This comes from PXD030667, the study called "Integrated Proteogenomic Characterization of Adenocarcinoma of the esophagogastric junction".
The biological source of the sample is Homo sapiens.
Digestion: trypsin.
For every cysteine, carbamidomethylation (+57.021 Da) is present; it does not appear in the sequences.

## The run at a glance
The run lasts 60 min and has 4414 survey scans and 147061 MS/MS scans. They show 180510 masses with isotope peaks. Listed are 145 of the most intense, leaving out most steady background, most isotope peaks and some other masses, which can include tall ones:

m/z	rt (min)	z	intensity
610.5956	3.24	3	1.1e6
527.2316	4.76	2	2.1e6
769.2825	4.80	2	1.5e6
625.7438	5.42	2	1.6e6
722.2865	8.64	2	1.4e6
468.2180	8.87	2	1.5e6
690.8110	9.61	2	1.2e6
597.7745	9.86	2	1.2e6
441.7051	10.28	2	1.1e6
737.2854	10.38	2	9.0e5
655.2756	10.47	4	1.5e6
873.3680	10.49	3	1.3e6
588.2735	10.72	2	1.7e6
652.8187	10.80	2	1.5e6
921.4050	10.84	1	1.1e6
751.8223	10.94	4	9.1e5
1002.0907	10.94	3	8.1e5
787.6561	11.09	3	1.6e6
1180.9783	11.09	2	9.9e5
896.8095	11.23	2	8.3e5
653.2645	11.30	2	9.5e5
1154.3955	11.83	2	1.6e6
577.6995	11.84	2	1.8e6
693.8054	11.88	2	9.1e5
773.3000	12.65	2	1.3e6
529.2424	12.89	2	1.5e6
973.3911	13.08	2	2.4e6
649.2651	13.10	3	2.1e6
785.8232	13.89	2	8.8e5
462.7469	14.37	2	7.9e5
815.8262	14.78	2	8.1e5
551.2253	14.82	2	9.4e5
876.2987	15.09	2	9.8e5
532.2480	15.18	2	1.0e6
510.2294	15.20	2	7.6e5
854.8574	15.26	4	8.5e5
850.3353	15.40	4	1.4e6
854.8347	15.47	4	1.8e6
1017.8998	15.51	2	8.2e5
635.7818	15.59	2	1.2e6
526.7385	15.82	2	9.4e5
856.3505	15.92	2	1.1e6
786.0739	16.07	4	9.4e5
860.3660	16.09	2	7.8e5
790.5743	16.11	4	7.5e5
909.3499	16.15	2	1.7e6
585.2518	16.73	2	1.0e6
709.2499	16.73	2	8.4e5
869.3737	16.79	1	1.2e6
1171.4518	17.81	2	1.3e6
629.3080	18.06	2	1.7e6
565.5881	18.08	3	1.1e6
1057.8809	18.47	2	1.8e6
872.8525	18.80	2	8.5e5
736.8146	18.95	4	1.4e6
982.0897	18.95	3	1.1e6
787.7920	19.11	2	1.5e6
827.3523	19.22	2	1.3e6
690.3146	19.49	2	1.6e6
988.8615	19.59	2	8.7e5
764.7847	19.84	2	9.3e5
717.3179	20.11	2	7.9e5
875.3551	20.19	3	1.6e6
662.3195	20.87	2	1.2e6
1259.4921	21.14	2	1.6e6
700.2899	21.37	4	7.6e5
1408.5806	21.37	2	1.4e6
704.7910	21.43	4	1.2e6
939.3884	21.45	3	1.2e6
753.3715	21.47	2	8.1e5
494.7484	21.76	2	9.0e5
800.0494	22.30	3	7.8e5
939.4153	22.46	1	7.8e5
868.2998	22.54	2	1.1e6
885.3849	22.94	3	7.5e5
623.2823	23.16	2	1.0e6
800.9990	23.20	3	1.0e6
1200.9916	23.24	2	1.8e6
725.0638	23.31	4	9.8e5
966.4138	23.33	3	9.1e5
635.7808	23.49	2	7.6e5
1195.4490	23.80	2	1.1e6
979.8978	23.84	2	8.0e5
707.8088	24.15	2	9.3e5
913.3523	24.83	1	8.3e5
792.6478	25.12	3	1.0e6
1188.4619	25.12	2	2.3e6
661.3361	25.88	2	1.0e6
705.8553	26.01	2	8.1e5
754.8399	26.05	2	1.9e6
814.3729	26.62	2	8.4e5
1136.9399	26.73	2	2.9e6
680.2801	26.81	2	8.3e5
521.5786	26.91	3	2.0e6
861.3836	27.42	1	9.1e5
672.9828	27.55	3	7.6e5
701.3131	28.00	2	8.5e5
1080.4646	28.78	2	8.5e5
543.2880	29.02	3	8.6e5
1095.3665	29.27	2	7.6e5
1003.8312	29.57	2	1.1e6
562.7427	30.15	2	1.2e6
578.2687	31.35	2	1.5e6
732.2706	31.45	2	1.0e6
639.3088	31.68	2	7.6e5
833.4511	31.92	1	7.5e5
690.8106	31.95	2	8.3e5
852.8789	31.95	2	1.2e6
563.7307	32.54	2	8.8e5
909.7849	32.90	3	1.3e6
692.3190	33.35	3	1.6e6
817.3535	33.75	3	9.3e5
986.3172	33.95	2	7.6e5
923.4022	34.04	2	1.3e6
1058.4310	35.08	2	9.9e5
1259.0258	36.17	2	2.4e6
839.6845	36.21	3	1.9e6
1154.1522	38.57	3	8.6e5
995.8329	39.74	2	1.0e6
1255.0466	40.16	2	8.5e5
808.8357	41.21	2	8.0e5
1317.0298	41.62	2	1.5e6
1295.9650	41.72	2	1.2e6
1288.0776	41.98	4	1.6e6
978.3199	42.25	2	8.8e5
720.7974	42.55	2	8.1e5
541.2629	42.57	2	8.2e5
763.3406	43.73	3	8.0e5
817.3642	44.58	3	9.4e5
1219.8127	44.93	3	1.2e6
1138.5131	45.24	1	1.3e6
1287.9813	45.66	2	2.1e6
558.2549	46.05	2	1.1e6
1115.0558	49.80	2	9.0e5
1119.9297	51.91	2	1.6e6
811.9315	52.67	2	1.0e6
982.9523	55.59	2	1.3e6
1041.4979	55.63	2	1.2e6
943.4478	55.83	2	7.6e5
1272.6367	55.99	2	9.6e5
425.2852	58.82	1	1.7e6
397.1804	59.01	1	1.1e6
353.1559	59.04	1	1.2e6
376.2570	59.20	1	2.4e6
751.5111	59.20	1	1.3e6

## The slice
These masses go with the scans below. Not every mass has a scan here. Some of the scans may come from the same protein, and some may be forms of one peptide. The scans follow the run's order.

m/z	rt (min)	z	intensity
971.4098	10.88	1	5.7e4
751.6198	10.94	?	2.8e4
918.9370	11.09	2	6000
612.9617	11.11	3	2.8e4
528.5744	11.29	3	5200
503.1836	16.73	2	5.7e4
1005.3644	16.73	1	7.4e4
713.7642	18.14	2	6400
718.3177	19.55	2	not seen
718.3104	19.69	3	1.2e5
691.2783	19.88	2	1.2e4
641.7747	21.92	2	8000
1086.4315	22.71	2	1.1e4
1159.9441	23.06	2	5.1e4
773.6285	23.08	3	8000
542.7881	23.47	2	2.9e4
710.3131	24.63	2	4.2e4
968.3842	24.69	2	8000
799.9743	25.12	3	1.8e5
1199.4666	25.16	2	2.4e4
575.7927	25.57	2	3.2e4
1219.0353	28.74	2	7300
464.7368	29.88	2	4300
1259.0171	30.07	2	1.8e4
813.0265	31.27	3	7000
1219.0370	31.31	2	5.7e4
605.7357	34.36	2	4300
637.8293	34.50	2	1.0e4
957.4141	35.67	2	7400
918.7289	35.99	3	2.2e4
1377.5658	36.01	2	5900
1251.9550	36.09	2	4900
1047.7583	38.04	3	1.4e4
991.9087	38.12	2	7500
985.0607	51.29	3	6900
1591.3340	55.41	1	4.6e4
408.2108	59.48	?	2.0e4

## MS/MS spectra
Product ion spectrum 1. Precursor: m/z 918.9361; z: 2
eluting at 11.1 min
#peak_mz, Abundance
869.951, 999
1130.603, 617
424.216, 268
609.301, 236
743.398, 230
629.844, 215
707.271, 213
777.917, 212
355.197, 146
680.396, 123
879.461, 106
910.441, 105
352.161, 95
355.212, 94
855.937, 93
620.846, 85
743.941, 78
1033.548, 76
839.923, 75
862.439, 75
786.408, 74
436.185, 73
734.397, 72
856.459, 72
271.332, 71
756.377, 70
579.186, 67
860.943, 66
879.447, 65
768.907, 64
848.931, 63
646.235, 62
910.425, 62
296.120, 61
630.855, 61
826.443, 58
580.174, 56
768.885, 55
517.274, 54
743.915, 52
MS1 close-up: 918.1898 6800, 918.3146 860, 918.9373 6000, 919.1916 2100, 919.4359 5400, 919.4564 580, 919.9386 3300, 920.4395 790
Peak labels: 1033.55 (y(10)), 517.27 (y(10)^2), 1130.60 (y(11)), 629.84 (y(12)^2), 579.19 (b(5)), 707.27 (b(6)), 620.85 (y(12)-H2O^2), 734.40 (y(14)-NH3^2), 352.16 (b(4)-H3PO4), 609.30 (b(6)-H3PO4), 869.95 (precursor-H3PO4^2), 910.43 (precursor-NH3^2), 355.20 (PEK internal)
Match: ANS[+79.9663]PEKPPEAGAAHKPR (strong, 90%)
Source protein: Leucine-rich repeat and WD repeat-containing protein 1 (LRWD1, Q9UFC0)

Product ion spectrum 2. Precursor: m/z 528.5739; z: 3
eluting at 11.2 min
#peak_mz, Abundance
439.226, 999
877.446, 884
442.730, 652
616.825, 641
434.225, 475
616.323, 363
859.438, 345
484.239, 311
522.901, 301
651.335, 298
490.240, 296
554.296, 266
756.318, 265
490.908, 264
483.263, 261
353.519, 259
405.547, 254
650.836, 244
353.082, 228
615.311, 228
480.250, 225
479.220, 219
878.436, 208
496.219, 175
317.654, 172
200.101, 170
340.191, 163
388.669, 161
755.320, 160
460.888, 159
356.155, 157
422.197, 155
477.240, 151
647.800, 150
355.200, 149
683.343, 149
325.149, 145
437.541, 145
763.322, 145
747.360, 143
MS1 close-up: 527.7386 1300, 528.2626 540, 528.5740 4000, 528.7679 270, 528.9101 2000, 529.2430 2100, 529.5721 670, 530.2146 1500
Peak labels: 355.20 (y(3)), 483.26 (y(5)), 554.30 (y(6)), 683.34 (y(7)), 877.45 (y(9)), 439.23 (y(9)^2), 616.32 (y(12)^2), 353.08 (b(3)), 859.44 (y(9)-H2O), 650.84 (y(13)-H3PO4^2), 522.90 (precursor-NH3^3), 200.10 (AGA internal), 651.34 (y(13)-H3PO4^2 13C)
Match: ANS[+79.9663]PEKPPEAGAAHK (strong, 90%)
Source protein: Leucine-rich repeat and WD repeat-containing protein 1 (LRWD1, Q9UFC0)

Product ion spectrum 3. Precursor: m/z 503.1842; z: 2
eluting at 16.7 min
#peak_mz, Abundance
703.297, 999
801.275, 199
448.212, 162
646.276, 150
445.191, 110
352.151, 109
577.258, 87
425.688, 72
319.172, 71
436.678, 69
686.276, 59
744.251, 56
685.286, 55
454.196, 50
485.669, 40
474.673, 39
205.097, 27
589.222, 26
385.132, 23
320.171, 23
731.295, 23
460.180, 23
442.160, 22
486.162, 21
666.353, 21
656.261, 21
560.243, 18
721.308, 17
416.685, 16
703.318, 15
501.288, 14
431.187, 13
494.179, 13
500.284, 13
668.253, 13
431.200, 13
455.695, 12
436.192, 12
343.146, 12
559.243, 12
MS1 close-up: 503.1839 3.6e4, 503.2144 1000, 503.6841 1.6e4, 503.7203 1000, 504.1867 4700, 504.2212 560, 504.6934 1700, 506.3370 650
Peak labels: 319.17 (y(3)), 448.21 (y(4)), 577.26 (y(5)), 744.25 (y(6)), 801.28 (y(7)), 474.67 (y(8)^2), 205.10 (b(2)), 431.19 (y(4)-NH3), 559.24 (y(5)-H2O), 646.28 (y(6)-H3PO4), 703.30 (y(7)-H3PO4), 352.15 (y(7)-H3PO4^2), 425.69 (y(8)-H3PO4^2), 460.18 (b(5)-H3PO4), 589.22 (b(6)-H3PO4), 454.20 (precursor-H3PO4^2), 494.18 (precursor-H2O^2)
Match: GFGS[+79.9663]EEGSR (very strong, 99%)
Source protein: RNA-binding protein 8A (RBM8A, Q9Y5S9)

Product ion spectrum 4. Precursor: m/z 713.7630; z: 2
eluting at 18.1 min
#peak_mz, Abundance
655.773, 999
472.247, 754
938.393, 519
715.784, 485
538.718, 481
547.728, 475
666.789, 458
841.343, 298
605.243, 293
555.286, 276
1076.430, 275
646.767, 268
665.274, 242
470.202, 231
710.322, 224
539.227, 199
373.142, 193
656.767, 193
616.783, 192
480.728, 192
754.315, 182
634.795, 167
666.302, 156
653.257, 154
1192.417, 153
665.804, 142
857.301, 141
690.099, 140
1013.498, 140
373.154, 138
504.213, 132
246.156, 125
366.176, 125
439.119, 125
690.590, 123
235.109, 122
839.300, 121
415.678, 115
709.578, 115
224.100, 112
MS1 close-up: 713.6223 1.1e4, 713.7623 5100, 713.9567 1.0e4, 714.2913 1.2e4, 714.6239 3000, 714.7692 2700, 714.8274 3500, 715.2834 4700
Peak labels: 246.16 (y(2)), 472.25 (y(4)), 653.26 (y(5)), 754.32 (y(6)), 841.34 (y(7)), 938.39 (y(8)), 1192.42 (y(10)), 235.11 (b(2)), 555.29 (y(5)-H3PO4), 504.21 (y(9)-H3PO4^2), 547.73 (y(10)-H3PO4^2), 857.30 (b(8)-H3PO4), 439.12 (SS[+79.9663]PS internal)
Match: AYSS[+79.9663]PSTT[+79.9663]PEAR (strong, 90%)
Source protein: Protein Smaug homolog 1 (SAMD4A, Q9UPU9)

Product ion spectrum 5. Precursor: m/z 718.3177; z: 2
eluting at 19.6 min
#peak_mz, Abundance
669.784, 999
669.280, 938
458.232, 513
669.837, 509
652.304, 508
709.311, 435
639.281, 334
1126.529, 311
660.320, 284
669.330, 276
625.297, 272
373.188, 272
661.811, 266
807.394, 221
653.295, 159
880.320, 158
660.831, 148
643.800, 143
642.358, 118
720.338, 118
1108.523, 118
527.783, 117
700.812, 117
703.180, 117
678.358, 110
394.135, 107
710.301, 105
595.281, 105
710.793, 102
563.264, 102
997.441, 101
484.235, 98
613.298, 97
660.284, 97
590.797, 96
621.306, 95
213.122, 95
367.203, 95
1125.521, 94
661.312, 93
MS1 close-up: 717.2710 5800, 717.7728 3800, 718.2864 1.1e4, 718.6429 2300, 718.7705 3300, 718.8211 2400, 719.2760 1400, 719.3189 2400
Peak labels: 213.12 (y(2)), 394.14 (y(3)), 639.28 (y(11)^2), 367.20 (y(4)-H3PO4), 807.39 (y(8)-H3PO4), 678.36 (b(7)-CH4SO), 1125.52 (b(11)-H3PO4), 563.26 (b(11)-H3PO4^2), 669.33 (precursor-H3PO4^2), 709.31 (precursor-H2O^2)
Match: GTPM[+15.9949]KPNTQAT[+79.9663]PP (moderate, 80%); or GTPM[+15.9949]KPNT[+79.9663]QATPP (very weak, 10%)
Source protein: Intercellular adhesion molecule 1 (ICAM1, P05362)

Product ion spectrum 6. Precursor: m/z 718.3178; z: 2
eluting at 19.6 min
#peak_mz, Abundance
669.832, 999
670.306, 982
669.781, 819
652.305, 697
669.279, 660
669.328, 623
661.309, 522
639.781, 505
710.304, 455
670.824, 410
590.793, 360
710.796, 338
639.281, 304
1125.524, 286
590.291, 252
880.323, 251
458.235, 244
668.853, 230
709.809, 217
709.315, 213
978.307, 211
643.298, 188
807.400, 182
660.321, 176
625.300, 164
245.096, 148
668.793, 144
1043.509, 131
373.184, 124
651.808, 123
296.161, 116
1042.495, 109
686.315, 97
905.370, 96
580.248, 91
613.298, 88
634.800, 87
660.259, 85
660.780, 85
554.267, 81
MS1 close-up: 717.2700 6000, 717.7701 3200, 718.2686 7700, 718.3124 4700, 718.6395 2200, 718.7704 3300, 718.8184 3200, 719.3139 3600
Peak labels: 905.37 (y(8)), 639.28 (y(11)^2), 1042.50 (b(10)), 660.78 (b(12)^2), 296.16 (y(3)-H3PO4), 807.40 (y(8)-H3PO4), 590.29 (y(11)-H3PO4^2), 1125.52 (b(11)-H3PO4), 669.33 (precursor-H3PO4^2), 686.32 (precursor-CH4SO^2), 709.32 (precursor-H2O^2), 709.81 (precursor-NH3^2), 590.79 (y(11)-H3PO4^2 13C), 669.83 (precursor-H3PO4^2 13C)
Match: GTPM[+15.9949]KPNTQAT[+79.9663]PP (strong, 90%)
Source protein: Intercellular adhesion molecule 1 (ICAM1, P05362)

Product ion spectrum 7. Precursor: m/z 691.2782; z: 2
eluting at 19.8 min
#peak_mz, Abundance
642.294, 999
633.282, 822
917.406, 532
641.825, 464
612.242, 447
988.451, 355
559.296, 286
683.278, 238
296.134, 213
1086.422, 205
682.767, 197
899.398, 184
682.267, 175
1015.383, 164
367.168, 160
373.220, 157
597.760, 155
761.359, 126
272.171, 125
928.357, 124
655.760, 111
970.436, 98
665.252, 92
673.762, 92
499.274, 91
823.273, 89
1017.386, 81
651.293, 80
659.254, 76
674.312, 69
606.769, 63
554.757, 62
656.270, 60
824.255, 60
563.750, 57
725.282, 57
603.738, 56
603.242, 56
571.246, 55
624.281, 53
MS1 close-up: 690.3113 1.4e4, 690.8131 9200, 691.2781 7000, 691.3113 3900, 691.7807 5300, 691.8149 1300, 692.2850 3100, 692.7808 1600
Peak labels: 272.17 (y(2)), 373.22 (y(3)), 559.30 (y(4)), 674.31 (y(5)), 761.36 (y(6)), 928.36 (y(7)), 1015.38 (y(8)), 1086.42 (y(9)), 612.24 (y(10)^2), 655.76 (y(11)^2), 296.13 (b(3)), 367.17 (b(4)), 917.41 (y(8)-H3PO4), 988.45 (y(9)-H3PO4), 603.24 (y(10)-H2O^2), 603.74 (y(10)-NH3^2), 606.77 (y(11)-H3PO4^2), 725.28 (b(8)-H3PO4), 642.29 (precursor-H3PO4^2), 682.27 (precursor-H2O^2), 682.77 (precursor-NH3^2)
Match: ASHASS[+79.9663]SDWTPR (moderate, 80%); or ASHAS[+79.9663]SSDWTPR (very weak, 10%); or ASHASSS[+79.9663]DWTPR (very weak, 5%)
Source protein: NAD-dependent protein deacetylase sirtuin-1 (SIRT1, Q96EB6)

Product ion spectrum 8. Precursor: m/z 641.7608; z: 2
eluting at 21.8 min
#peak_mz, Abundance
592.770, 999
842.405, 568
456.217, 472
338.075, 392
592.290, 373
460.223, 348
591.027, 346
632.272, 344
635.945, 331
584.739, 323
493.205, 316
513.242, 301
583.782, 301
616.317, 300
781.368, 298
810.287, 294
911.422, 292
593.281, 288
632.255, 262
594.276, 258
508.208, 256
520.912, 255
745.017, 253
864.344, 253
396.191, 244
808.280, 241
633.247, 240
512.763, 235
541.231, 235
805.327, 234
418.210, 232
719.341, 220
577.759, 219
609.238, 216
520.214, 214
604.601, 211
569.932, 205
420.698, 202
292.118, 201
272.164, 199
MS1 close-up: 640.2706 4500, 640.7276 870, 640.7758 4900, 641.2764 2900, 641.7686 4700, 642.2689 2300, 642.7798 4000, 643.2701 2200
Peak labels: 460.22 (y(4)), 616.32 (y(6)), 842.41 (y(8)), 911.42 (y(9)-H3PO4), 456.22 (y(9)-H3PO4^2), 512.76 (y(10)-H3PO4^2), 592.77 (precursor-H3PO4^2), 633.25 (precursor-NH3^2)
Match: CIS[+79.9663]PEGVNGNR (very strong, 99%)
Source protein: Serine/threonine-protein kinase DCLK2 (DCLK2, Q8N568)

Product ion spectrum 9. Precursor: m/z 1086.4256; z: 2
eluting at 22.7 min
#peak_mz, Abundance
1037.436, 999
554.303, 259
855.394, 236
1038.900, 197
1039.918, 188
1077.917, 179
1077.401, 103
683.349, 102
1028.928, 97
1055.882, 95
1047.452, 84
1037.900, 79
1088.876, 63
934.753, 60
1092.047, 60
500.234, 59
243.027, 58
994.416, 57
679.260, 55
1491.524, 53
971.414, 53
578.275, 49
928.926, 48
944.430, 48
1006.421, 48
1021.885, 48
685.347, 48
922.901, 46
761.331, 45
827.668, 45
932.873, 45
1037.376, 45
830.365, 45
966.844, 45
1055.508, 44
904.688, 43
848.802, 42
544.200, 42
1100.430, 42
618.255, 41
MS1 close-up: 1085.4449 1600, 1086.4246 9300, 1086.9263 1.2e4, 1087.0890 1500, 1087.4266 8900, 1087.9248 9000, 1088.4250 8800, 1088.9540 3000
Peak labels: 554.30 (y(5)), 683.35 (y(6)), 855.39 (y(8)), 679.26 (b(5)), 1037.44 (precursor-H3PO4^2), 1077.92 (precursor-NH3^2)
Match: REDYDS[+79.9663]VEQDGDEPGPQR (weak, 60%)
Source protein: RNA-binding protein 8A (RBM8A, Q9Y5S9), if the peptide is right

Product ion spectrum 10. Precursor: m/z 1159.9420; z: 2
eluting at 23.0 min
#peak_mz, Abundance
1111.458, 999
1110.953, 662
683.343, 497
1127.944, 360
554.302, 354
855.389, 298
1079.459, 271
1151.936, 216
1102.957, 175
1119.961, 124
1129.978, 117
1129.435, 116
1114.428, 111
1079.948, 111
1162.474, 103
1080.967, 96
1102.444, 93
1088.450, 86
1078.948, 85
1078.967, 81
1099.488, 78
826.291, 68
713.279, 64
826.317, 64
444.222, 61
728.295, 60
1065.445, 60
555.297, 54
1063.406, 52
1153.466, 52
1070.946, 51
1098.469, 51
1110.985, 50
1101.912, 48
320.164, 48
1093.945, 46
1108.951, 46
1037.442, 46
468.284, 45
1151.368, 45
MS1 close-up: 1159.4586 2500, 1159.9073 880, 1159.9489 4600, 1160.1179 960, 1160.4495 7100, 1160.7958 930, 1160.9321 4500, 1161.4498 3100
Peak labels: 554.30 (y(5)), 683.34 (y(6)), 855.39 (y(8)), 1098.47 (y(10)), 826.29 (b(6)), 1037.44 (y(18)-H3PO4^2), 1110.95 (precursor-H3PO4^2), 1127.94 (precursor-CH4SO^2), 1111.46 (precursor-H3PO4^2 13C)
Match: M[+15.9949]REDYDS[+79.9663]VEQDGDEPGPQR (strong, 90%)
Source protein: RNA-binding protein 8A (RBM8A, Q9Y5S9)

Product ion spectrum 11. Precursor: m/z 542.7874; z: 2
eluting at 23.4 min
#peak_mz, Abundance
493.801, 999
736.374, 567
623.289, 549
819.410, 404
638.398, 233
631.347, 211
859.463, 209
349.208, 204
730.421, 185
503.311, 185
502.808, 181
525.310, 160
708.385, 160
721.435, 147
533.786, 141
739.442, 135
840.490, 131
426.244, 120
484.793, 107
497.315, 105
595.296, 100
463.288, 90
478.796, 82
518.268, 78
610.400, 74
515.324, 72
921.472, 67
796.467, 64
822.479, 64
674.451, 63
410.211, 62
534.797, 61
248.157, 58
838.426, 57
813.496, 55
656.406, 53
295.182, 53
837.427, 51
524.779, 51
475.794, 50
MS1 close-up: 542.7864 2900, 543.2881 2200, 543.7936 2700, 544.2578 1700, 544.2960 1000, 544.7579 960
Peak labels: 248.16 (y(2)), 349.21 (y(3)), 674.45 (y(6)), 623.29 (b(5)), 736.37 (b(6)), 837.43 (b(7)), 426.24 (b(4)-H3PO4), 525.31 (b(5)-H3PO4), 638.40 (b(6)-H3PO4), 739.44 (b(7)-H3PO4), 819.41 (b(7)-H2O), 410.21 (b(7)-H2O^2), 840.49 (b(8)-H3PO4), 595.30 (a(5)), 493.80 (precursor-H3PO4^2), 533.79 (precursor-H2O^2)
Match: RSS[+79.9663]LVITTK (weak, 60%); or RS[+79.9663]SLVITTK (weak, 40%)
Source protein: Voltage-gated potassium channel subunit beta-2 (KCNAB2, Q13303) (or a close relative)

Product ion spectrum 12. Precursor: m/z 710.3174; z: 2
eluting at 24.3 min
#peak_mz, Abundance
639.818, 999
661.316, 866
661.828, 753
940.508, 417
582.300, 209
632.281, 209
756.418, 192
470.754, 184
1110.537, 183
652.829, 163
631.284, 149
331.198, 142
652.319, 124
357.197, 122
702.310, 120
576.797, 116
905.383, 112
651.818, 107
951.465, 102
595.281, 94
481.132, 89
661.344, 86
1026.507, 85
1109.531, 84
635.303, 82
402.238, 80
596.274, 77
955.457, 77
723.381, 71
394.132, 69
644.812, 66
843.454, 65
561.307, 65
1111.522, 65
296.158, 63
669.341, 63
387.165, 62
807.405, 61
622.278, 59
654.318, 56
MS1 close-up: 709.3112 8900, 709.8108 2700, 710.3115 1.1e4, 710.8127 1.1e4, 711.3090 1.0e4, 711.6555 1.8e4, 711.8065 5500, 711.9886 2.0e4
Compared with scan 6, the neutral mass is about 16.00 Da lighter. Shared peaks include that scan's y(8). Shifted by that mass, divided by the ion's charge: that scan's b(10) to 1026.51, y(11)^2 to 631.28.
Peak labels: 394.13 (y(3)), 905.38 (y(8)), 631.28 (y(11)^2), 387.17 (b(4)), 955.46 (b(9)), 1026.51 (b(10)), 296.16 (y(3)-H3PO4), 807.41 (y(8)-H3PO4), 582.30 (y(11)-H3PO4^2), 622.28 (y(11)-H2O^2), 595.28 (b(6)-NH3), 1109.53 (b(11)-H3PO4), 661.34 (precursor-H3PO4^2)
Match: GTPMKPNTQAT[+79.9663]PP (very strong, 99%)
Source protein: Intercellular adhesion molecule 1 (ICAM1, P05362)

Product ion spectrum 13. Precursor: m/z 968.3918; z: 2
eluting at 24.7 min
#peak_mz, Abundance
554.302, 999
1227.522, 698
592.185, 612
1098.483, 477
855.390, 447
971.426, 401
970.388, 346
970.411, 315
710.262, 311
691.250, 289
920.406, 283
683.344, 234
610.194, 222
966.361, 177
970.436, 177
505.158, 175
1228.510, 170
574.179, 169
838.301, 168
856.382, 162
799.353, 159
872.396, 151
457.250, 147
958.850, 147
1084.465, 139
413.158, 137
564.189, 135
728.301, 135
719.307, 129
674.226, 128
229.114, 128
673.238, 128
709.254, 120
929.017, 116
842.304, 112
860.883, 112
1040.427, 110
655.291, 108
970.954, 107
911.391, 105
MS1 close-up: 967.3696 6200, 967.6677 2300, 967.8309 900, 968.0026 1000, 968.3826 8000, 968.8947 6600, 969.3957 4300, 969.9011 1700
Compared with scan 10, this peptide measures about 383.10 Da lighter. The peaks in common include scan 10's y(5), y(6), y(8) and y(10).
Peak labels: 457.25 (y(4)), 554.30 (y(5)), 683.34 (y(6)), 855.39 (y(8)), 970.41 (y(9)), 1098.48 (y(10)), 1227.52 (y(11)), 610.19 (b(5)), 709.25 (b(6)), 838.30 (b(7)), 966.36 (b(8)), 655.29 (y(12)-NH3^2), 505.16 (b(4)-H2O), 592.19 (b(5)-H2O), 691.25 (b(6)-H2O)
Match: EDYDSVEQDGDEPGPQR (very strong, 99%)
Source protein: RNA-binding protein 8A (RBM8A, Q9Y5S9)

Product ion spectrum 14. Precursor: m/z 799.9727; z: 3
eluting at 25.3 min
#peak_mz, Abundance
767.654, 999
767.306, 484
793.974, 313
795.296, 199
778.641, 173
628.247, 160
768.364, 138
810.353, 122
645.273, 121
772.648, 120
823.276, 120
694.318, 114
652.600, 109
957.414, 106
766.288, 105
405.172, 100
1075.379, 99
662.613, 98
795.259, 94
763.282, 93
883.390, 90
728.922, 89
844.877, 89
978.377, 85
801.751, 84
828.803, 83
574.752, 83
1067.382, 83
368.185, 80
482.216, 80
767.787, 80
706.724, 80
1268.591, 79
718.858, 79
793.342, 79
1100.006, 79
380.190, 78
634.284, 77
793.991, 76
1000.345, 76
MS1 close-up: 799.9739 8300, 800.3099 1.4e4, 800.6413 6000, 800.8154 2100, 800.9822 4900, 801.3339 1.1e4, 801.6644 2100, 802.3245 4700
Peak labels: none made
Match: no confident match

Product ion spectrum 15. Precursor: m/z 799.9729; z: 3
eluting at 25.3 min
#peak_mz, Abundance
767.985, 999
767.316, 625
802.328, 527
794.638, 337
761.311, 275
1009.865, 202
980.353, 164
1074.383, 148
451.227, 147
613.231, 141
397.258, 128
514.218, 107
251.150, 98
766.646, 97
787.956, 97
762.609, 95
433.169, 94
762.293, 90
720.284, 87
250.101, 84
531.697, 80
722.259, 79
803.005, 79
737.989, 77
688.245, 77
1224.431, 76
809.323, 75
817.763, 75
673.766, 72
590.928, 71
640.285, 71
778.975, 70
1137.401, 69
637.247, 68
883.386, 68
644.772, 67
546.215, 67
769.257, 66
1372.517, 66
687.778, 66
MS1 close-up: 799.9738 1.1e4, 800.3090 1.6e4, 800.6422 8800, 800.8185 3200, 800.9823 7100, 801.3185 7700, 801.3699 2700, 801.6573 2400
Peak labels: 397.26 (y(3)), 433.17 (y(7)^2), 980.35 (y(8)), 1224.43 (y(10)), 1009.87 (y(18)^2), 1074.38 (y(19)^2), 251.15 (b(2)), 451.23 (b(4)), 809.32 (b(8)), 514.22 (b(10)^2), 546.22 (y(9)-H2O^2), 637.25 (y(11)-H3PO4^2), 767.32 (precursor-H3PO4^3)
Match: LHEAGGEDFAM[+15.9949]DEDGDES[+79.9663]IHK (strong, 90%)
Source protein: RNA-binding protein 8A (RBM8A, Q9Y5S9)

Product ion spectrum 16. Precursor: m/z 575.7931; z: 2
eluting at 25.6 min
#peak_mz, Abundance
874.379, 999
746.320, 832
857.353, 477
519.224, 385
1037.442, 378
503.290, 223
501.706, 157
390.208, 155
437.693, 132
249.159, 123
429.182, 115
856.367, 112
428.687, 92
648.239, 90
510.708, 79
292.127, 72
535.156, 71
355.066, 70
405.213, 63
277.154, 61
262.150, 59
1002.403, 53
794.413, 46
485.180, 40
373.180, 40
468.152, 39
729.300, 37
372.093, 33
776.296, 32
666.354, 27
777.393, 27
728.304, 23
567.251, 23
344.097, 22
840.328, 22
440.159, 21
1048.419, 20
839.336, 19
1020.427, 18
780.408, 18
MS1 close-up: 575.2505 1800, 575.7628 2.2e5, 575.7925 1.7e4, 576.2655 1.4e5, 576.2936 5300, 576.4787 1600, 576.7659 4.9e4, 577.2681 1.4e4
Peak labels: none made
Match: not identified

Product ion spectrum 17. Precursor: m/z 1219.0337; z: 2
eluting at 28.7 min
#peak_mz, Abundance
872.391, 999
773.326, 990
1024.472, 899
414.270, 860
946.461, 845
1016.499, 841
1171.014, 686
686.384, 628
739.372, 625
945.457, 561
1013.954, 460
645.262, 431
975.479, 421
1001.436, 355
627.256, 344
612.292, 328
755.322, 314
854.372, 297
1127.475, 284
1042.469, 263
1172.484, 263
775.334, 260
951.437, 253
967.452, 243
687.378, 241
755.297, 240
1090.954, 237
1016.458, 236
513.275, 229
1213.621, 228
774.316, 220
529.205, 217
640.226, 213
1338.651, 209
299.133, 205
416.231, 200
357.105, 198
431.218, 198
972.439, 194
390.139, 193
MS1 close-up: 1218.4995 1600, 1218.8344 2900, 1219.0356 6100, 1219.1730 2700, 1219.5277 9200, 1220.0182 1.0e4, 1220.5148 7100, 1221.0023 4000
Peak labels: 414.27 (y(4)), 686.38 (y(7)), 945.46 (y(10)), 1016.50 (y(11)), 1024.47 (y(21)^2), 390.14 (b(4)), 645.26 (b(7)), 773.33 (b(8)), 872.39 (b(9)), 1001.44 (b(10)), 1338.65 (y(15)-H3PO4), 975.48 (y(21)-H3PO4^2), 627.26 (b(7)-H2O), 755.32 (b(8)-H2O), 854.37 (b(9)-H2O), 1127.48 (b(12)-H3PO4)
Match: ACASPSAQVEGS[+79.9663]PVAGSDGSQPAVK (strong, 90%)
Source protein: Leucine-rich repeat and WD repeat-containing protein 1 (LRWD1, Q9UFC0)

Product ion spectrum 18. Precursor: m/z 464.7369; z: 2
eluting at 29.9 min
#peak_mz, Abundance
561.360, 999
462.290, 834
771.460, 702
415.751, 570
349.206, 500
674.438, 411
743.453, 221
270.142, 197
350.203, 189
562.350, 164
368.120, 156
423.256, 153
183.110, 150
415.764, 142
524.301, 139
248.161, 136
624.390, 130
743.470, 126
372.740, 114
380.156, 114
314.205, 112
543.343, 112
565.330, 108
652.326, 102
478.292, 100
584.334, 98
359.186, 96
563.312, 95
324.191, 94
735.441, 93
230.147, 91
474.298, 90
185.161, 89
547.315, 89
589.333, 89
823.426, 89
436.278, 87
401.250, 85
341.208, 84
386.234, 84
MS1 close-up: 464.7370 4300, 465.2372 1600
Peak labels: 248.16 (y(2)), 349.21 (y(3)), 462.29 (y(4)), 561.36 (y(5)), 674.44 (y(6)), 368.12 (b(3)), 230.15 (y(2)-H2O), 543.34 (y(5)-H2O), 743.47 (y(7)-H3PO4), 823.43 (y(7)-H2O), 270.14 (b(3)-H3PO4), 415.75 (precursor-H3PO4^2), 314.21 (VIT internal), 380.16 (S[+79.9663]LV internal)
Match: SS[+79.9663]LVITTK (weak, 55%); or S[+79.9663]SLVITTK (weak, 45%)
Source protein: Voltage-gated potassium channel subunit beta-2 (KCNAB2, Q13303) (or a close relative)

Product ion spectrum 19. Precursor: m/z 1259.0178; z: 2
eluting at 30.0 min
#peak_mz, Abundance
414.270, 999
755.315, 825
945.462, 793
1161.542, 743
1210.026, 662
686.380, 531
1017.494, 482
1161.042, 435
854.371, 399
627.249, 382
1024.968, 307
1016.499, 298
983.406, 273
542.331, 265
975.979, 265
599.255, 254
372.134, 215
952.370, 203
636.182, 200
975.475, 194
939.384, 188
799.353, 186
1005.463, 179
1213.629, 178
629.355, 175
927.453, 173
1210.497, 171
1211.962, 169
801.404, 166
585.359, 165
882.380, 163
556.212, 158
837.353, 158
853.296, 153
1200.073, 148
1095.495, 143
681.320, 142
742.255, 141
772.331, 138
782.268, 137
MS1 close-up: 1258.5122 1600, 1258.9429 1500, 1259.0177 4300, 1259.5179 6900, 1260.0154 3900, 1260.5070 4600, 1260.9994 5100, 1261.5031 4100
Relative to scan 17, this peptide measures about 79.97 Da heavier. Recurring here: that scan's y(4), y(7), y(10) and y(11). Shifted by that mass: scan 17's b(8) to 853.30, b(9) to 952.37.
Peak labels: 414.27 (y(4)), 542.33 (y(5)), 629.36 (y(6)), 686.38 (y(7)), 801.40 (y(8)), 945.46 (y(10)), 1016.50 (y(11)), 853.30 (b(8)), 952.37 (b(9)), 927.45 (y(10)-H2O), 681.32 (y(14)-H2O^2), 975.48 (y(21)-H3PO4^2), 372.13 (b(4)-H3PO4), 556.21 (b(6)-H3PO4), 636.18 (b(6)-H2O), 627.25 (b(7)-H3PO4), 755.32 (b(8)-H3PO4), 854.37 (b(9)-H3PO4), 983.41 (b(10)-H3PO4), 1210.03 (precursor-H3PO4^2), 975.98 (y(21)-H3PO4^2 13C)
Match: ACAS[+79.9663]PSAQVEGS[+79.9663]PVAGSDGSQPAVK (strong, 95%)
Source protein: Leucine-rich repeat and WD repeat-containing protein 1 (LRWD1, Q9UFC0)

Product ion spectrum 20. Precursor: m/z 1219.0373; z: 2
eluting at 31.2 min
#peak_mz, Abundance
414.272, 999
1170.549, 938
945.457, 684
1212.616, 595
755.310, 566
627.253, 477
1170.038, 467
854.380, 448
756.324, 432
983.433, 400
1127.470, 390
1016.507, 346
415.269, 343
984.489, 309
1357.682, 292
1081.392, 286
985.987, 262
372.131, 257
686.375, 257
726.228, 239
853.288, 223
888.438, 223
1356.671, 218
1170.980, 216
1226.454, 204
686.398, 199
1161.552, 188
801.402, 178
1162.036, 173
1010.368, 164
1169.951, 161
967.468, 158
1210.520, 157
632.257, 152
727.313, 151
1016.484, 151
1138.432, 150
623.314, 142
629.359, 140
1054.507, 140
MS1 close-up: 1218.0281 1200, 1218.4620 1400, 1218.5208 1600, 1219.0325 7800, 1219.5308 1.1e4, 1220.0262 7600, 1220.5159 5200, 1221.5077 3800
Same precursor as scan 17, but 3 min later. A modification may sit on another residue here, which would move the fragments between the two sites. The peaks in common include that scan's y(4), y(7), y(10) and y(11).
Peak labels: 414.27 (y(4)), 629.36 (y(6)), 686.38 (y(7)), 801.40 (y(8)), 888.44 (y(9)), 945.46 (y(10)), 1016.51 (y(11)), 1212.62 (y(13)), 1356.67 (y(15)), 984.49 (y(21)^2), 853.29 (b(8)), 1081.39 (b(10)), 1138.43 (b(11)), 1054.51 (y(23)-H3PO4^2), 372.13 (b(4)-H3PO4), 627.25 (b(7)-H3PO4), 755.31 (b(8)-H3PO4), 854.38 (b(9)-H3PO4), 983.43 (b(10)-H3PO4), 1127.47 (b(12)-H3PO4), 1170.04 (precursor-H3PO4^2), 1210.52 (precursor-NH3^2), 1170.55 (precursor-H3PO4^2 13C), 1357.68 (y(15) 13C)
Match: ACAS[+79.9663]PSAQVEGSPVAGSDGSQPAVK (strong, 95%)
Source protein: Leucine-rich repeat and WD repeat-containing protein 1 (LRWD1, Q9UFC0)

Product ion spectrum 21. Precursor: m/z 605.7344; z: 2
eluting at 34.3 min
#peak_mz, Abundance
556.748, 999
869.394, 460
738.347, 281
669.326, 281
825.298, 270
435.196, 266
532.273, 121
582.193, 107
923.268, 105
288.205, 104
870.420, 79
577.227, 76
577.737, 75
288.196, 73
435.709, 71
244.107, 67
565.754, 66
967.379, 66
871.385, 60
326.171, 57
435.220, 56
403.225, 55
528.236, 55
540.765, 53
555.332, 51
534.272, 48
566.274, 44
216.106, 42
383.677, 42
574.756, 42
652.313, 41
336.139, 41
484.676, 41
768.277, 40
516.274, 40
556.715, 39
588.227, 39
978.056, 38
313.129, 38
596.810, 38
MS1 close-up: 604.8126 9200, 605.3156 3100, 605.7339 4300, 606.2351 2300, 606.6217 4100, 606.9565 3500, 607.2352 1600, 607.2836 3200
Peak labels: 288.21 (y(2)), 403.23 (y(3)), 532.27 (y(4)), 669.33 (y(5)), 967.38 (y(7)), 577.23 (y(8)^2), 244.11 (b(2)), 923.27 (b(7)), 652.31 (y(5)-NH3), 738.35 (y(6)-H3PO4), 869.39 (y(7)-H3PO4), 435.20 (y(7)-H3PO4^2), 528.24 (y(8)-H3PO4^2), 825.30 (b(7)-H3PO4), 556.75 (precursor-H3PO4^2)
Match: GWMS[+79.9663]HEDLR (very strong, 99%)
Source protein: Protein Smaug homolog 1 (SAMD4A, Q9UPU9)

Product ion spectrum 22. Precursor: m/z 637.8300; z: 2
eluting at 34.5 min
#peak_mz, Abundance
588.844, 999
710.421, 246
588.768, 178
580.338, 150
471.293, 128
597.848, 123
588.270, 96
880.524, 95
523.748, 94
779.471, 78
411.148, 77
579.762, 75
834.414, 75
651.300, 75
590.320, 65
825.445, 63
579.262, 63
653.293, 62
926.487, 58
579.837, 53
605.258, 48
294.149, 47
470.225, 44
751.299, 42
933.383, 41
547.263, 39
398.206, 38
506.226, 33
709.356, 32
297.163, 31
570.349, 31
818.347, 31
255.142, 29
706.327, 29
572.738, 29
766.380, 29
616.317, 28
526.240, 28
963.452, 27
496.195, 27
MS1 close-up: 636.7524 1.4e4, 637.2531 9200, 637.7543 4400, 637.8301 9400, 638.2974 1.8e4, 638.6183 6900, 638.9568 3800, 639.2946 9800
Peak labels: 779.47 (y(7)), 880.52 (y(8)), 496.20 (b(4)), 706.33 (b(6)), 255.14 (y(2)-NH3), 297.16 (b(3)-H3PO4), 588.84 (precursor-H3PO4^2)
Match: RAS[+79.9663]TPLPLSPR (strong, 85%)
Source protein: GTP-binding protein REM 1 (REM1, O75628)

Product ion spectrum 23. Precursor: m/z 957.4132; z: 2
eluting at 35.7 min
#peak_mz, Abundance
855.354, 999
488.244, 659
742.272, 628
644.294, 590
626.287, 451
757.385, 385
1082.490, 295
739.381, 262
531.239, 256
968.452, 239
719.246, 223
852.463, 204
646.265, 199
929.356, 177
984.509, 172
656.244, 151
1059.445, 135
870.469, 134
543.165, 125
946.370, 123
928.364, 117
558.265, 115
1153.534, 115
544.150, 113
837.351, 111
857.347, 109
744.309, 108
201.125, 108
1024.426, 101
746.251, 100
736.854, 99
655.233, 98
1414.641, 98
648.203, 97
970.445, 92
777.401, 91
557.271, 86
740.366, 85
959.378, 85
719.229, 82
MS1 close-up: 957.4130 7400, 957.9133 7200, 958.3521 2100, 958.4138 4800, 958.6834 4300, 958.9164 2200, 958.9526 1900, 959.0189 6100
Peak labels: 488.24 (y(4)), 655.23 (y(5)), 742.27 (y(6)), 855.35 (y(7)), 968.45 (y(8)), 1082.49 (y(9)), 1153.53 (y(10)), 857.35 (y(15)^2), 201.13 (b(2)), 531.24 (b(5)), 646.27 (b(6)), 946.37 (b(9)), 1059.45 (b(10)), 557.27 (y(5)-H3PO4), 644.29 (y(6)-H3PO4), 757.39 (y(7)-H3PO4), 837.35 (y(7)-H2O), 870.47 (y(8)-H3PO4), 984.51 (y(9)-H3PO4), 1414.64 (y(13)-H3PO4), 928.36 (b(9)-H2O), 929.36 (b(9)-NH3)
Match: LSSNEDDANILSS[+79.9663]PTDR (very strong, 98%)
Source protein: Mediator of RNA polymerase II transcription subunit 24 (MED24, O75448)

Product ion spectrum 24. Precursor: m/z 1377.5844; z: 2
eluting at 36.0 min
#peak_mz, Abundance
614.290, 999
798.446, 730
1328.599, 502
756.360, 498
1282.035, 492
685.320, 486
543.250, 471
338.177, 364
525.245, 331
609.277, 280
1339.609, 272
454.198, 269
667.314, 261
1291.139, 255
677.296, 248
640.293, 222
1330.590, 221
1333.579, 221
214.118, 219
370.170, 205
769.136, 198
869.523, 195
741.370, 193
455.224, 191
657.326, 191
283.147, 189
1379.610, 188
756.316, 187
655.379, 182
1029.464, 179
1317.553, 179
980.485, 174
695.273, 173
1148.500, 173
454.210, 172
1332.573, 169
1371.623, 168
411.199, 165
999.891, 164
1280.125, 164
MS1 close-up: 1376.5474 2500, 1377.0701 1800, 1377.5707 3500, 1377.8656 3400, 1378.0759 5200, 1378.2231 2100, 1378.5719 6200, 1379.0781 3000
Peak labels: 338.18 (y(2)), 677.30 (y(5)), 1332.57 (y(11)), 543.25 (b(8)), 614.29 (b(9)), 685.32 (b(10)), 756.36 (b(11)), 454.20 (b(7)-H2O), 525.25 (b(8)-H2O), 667.31 (b(10)-H2O), 657.33 (a(10)), 1328.60 (precursor-H3PO4^2), 214.12 (AAA internal), 1333.58 (y(11) 13C)
Match: GGGSAAAAAAAAASGGGVS[+79.9663]PDNSIEHSDYR (weak, 50%); or GGGSAAAAAAAAAS[+79.9663]GGGVSPDNSIEHSDYR (very weak, 10%)
Source protein: Pre-B-cell leukemia transcription factor 2 (PBX2, P40425), if the peptide is right

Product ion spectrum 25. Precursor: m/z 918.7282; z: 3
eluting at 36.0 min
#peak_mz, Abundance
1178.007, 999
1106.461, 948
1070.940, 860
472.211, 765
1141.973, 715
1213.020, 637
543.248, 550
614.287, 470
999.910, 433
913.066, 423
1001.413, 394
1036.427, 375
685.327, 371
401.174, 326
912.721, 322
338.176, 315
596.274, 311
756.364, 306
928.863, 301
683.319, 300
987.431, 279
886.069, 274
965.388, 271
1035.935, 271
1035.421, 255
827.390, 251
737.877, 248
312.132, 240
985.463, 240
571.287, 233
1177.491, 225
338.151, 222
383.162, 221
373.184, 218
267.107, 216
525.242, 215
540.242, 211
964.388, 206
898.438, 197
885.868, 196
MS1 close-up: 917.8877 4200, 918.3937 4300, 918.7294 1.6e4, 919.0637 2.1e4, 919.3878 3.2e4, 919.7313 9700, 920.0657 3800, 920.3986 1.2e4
Peak labels: 928.86 (y(17)^2), 964.39 (y(18)^2), 999.91 (y(19)^2), 1035.42 (y(20)^2), 1070.94 (y(21)^2), 1106.46 (y(22)^2), 1141.97 (y(23)^2), 1177.49 (y(24)^2), 1213.02 (y(25)^2), 401.17 (b(6)), 472.21 (b(7)), 543.25 (b(8)), 614.29 (b(9)), 685.33 (b(10)), 756.36 (b(11)), 827.39 (b(12)), 898.44 (b(13)), 985.46 (b(14)), 312.13 (b(5)-H2O), 383.16 (b(6)-H2O), 525.24 (b(8)-H2O), 596.27 (b(9)-H2O), 886.07 (precursor-H3PO4^3), 912.72 (precursor-H2O^3), 913.07 (precursor-NH3^3), 267.11 (EH internal)
Match: GGGSAAAAAAAAASGGGVSPDNSIEHSDY[+79.9663]R (weak, 55%); or GGGSAAAAAAAAASGGGVS[+79.9663]PDNSIEHSDYR (very weak, 15%); or GGGSAAAAAAAAASGGGVSPDNS[+79.9663]IEHSDYR (very weak, 15%)
Source protein: Pre-B-cell leukemia transcription factor 2 (PBX2, P40425)

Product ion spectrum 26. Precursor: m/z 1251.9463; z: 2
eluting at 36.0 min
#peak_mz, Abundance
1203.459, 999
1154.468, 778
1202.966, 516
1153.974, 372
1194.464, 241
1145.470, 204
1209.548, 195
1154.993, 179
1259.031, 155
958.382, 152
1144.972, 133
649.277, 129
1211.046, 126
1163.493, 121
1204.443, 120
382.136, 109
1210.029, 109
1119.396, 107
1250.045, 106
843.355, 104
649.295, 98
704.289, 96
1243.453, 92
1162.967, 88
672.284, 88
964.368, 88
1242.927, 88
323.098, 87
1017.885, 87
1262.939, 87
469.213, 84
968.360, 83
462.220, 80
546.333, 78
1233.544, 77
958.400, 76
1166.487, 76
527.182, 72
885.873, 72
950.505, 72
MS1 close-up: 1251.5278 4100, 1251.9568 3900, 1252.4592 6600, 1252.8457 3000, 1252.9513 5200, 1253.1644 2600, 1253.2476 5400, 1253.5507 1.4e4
Peak labels: 649.28 (y(5)), 382.14 (b(3)), 843.36 (b(8)), 958.38 (b(9)), 1233.54 (b(11)), 1242.93 (precursor-H2O^2)
Match: HEDFSGGIDFKGS[+79.9663]S[+79.9663]DDEEESR (moderate, 75%); or HEDFSGGIDFKGSS[+79.9663]DDEEES[+79.9663]R (very weak, 5%); or HEDFSGGIDFKGS[+79.9663]SDDEEES[+79.9663]R (very weak, 5%)
Source protein: ATPase family AAA domain-containing protein 5 (ATAD5, Q96QE3)

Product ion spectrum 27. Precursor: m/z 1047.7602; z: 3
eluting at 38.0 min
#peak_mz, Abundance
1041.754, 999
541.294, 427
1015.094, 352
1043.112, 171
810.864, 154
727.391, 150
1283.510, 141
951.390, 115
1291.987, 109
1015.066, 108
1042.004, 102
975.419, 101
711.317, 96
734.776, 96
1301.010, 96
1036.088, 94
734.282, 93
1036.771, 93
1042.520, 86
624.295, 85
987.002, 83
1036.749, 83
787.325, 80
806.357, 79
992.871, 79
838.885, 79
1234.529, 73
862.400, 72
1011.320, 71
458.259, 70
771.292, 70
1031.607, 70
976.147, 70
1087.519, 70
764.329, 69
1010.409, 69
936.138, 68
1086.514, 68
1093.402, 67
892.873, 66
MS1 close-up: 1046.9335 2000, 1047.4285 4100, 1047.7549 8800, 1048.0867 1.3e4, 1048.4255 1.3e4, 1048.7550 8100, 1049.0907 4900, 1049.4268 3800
Peak labels: 541.29 (y(5)), 727.39 (y(7)), 1086.51 (y(10)), 787.33 (b(13)^2), 992.87 (b(16)^2), 1301.01 (b(22)^2), 1291.99 (b(22)-H2O^2), 1015.09 (precursor-H3PO4^3), 1041.75 (precursor-H2O^3), 1087.52 (y(10) 13C)
Match: EYGNISYDLHHEDS[+79.9663]EDAEETSVPEAPK (very weak, 35%); or EYGNIS[+79.9663]YDLHHEDSEDAEETSVPEAPK (very weak, 10%); or EYGNISYDLHHEDSEDAEET[+79.9663]SVPEAPK (very weak, 5%)
Source protein: Transmembrane protein 185B (TMEM185B, Q9H7F4), if the peptide is right

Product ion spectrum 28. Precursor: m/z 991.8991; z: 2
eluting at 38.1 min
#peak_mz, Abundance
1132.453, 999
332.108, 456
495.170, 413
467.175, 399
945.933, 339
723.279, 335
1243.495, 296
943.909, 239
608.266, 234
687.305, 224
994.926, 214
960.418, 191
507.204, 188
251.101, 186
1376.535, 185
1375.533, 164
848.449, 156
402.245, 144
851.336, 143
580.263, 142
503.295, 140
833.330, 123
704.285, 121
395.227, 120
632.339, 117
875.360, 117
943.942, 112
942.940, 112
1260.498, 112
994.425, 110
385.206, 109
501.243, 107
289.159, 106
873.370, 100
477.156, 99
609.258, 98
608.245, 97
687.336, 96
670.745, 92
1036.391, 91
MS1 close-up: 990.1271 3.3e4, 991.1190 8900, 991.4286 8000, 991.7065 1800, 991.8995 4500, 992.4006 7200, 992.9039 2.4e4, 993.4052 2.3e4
Peak labels: 289.16 (y(2)), 402.25 (y(3)), 503.30 (y(4)), 632.34 (y(5)), 875.36 (y(6)), 1132.45 (y(8)), 1260.50 (y(9)), 1375.53 (y(10)), 332.11 (b(3)), 495.17 (b(4)), 608.27 (b(5)), 723.28 (b(6)), 851.34 (b(7)), 1243.50 (y(9)-NH3), 477.16 (b(4)-H2O), 833.33 (b(7)-H2O), 467.18 (a(4)), 580.26 (a(5)), 507.20 (DDYL internal), 1376.54 (y(10) 13C)
Match: TDDYLDQPCY[+79.9663]ETINR (very strong, 99%)
Source protein: Rab GDP dissociation inhibitor beta (GDI2, P50395)

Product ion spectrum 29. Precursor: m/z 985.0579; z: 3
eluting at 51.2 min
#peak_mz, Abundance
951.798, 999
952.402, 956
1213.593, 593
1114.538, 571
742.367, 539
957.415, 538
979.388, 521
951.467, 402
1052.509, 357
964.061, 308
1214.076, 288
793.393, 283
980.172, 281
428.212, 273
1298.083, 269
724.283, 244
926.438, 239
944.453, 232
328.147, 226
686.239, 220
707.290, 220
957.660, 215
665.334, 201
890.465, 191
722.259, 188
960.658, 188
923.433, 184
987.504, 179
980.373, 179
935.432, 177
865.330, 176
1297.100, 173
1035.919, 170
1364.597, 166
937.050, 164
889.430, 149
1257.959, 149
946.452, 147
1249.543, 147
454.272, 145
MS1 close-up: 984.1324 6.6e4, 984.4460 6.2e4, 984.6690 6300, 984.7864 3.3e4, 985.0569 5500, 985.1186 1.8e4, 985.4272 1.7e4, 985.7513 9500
Peak labels: 865.33 (y(7)), 980.37 (y(8)), 686.24 (y(11)^2), 328.15 (b(3)), 935.43 (b(8)), 1249.54 (b(12)), 1364.60 (b(13)), 1035.92 (b(19)-H2O^2), 952.40 (precursor-H3PO4^3), 979.39 (precursor-NH3^3)
Match: [+42.0106]-ADVLDLHEAGGEDFAM[+15.9949]DEDGDES[+79.9663]IHK (weak, 60%)
Source protein: RNA-binding protein 8A (RBM8A, Q9Y5S9), if the peptide is right

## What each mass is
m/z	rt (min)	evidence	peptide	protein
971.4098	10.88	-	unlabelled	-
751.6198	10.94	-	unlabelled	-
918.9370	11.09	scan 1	ANS[+79.9663]PEKPPEAGAAHKPR	LRWD1
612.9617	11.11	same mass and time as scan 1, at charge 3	ANS[+79.9663]PEKPPEAGAAHKPR	LRWD1
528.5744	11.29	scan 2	ANS[+79.9663]PEKPPEAGAAHK	LRWD1
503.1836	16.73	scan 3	GFGS[+79.9663]EEGSR	RBM8A
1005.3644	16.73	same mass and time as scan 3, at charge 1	GFGS[+79.9663]EEGSR	RBM8A
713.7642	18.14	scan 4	AYSS[+79.9663]PSTT[+79.9663]PEAR	SAMD4A
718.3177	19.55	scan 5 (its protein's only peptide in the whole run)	GTPM[+15.9949]KPNTQAT[+79.9663]PP (site uncertain)	ICAM1 (rests on one peptide)
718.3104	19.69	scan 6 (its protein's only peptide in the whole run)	GTPM[+15.9949]KPNTQAT[+79.9663]PP	ICAM1 (rests on one peptide)
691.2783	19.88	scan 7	ASHASS[+79.9663]SDWTPR (site uncertain)	SIRT1
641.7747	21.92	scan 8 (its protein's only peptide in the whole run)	CIS[+79.9663]PEGVNGNR	DCLK2 (rests on one peptide)
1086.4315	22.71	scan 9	REDYDS[+79.9663]VEQDGDEPGPQR (uncertain)	RBM8A, if the peptide is right
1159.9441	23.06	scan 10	M[+15.9949]REDYDS[+79.9663]VEQDGDEPGPQR	RBM8A
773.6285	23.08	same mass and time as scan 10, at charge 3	M[+15.9949]REDYDS[+79.9663]VEQDGDEPGPQR	RBM8A
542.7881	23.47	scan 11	RSS[+79.9663]LVITTK (site uncertain)	KCNAB2 (or a close relative)
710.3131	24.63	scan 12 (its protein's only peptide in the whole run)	GTPMKPNTQAT[+79.9663]PP	ICAM1 (rests on one peptide)
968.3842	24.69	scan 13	EDYDSVEQDGDEPGPQR	RBM8A
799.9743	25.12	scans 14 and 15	LHEAGGEDFAM[+15.9949]DEDGDES[+79.9663]IHK	RBM8A
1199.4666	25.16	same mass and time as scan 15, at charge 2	LHEAGGEDFAM[+15.9949]DEDGDES[+79.9663]IHK	RBM8A
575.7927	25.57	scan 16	unlabelled	-
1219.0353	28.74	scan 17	ACASPSAQVEGS[+79.9663]PVAGSDGSQPAVK	LRWD1
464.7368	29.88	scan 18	SS[+79.9663]LVITTK (site uncertain)	KCNAB2 (or a close relative)
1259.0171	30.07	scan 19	ACAS[+79.9663]PSAQVEGS[+79.9663]PVAGSDGSQPAVK	LRWD1
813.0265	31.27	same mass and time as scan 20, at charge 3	ACAS[+79.9663]PSAQVEGSPVAGSDGSQPAVK	LRWD1
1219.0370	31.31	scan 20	ACAS[+79.9663]PSAQVEGSPVAGSDGSQPAVK	LRWD1
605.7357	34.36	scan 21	GWMS[+79.9663]HEDLR	SAMD4A
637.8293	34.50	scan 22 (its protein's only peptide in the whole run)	RAS[+79.9663]TPLPLSPR	REM1 (rests on one peptide)
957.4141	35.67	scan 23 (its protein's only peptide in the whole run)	LSSNEDDANILSS[+79.9663]PTDR	MED24 (rests on one peptide)
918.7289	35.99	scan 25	GGGSAAAAAAAAASGGGVSPDNSIEHSDY[+79.9663]R (site uncertain)	PBX2
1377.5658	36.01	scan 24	GGGSAAAAAAAAASGGGVS[+79.9663]PDNSIEHSDYR (only a guess)	PBX2, if the peptide is right
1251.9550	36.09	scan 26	HEDFSGGIDFKGS[+79.9663]S[+79.9663]DDEEESR (site uncertain)	ATAD5
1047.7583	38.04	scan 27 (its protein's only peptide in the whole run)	EYGNISYDLHHEDS[+79.9663]EDAEETSVPEAPK (only a guess)	TMEM185B, if the peptide is right (rests on one peptide)
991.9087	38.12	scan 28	TDDYLDQPCY[+79.9663]ETINR	GDI2
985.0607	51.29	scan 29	[+42.0106]-ADVLDLHEAGGEDFAM[+15.9949]DEDGDES[+79.9663]IHK (uncertain)	RBM8A, if the peptide is right
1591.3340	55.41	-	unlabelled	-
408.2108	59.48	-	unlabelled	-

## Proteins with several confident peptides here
- Scans 1, 2, 17, 19 and 20: 3 peptides of Leucine-rich repeat and WD repeat-containing protein 1 (LRWD1, Q9UFC0). These scans cover residues 210-226 and 248-272 of its 647 residues.
- Scans 3, 10, 13 and 15: 4 peptides of RNA-binding protein 8A (RBM8A, Q9Y5S9). These scans cover residues 7-27, 39-47 and 50-68 of its 174 residues. Scans 9 and 29 may belong here too.
- Scans 4 and 21: 2 peptides of Protein Smaug homolog 1 (SAMD4A, Q9UPU9). These scans cover residues 269-277 and 417-428 of its 718 residues.
- Scans 11 and 18: 2 peptides of Voltage-gated potassium channel subunit beta-2 (KCNAB2, Q13303). These scans cover residues 110-118 of its 367 residues. Each could also come from a close relative.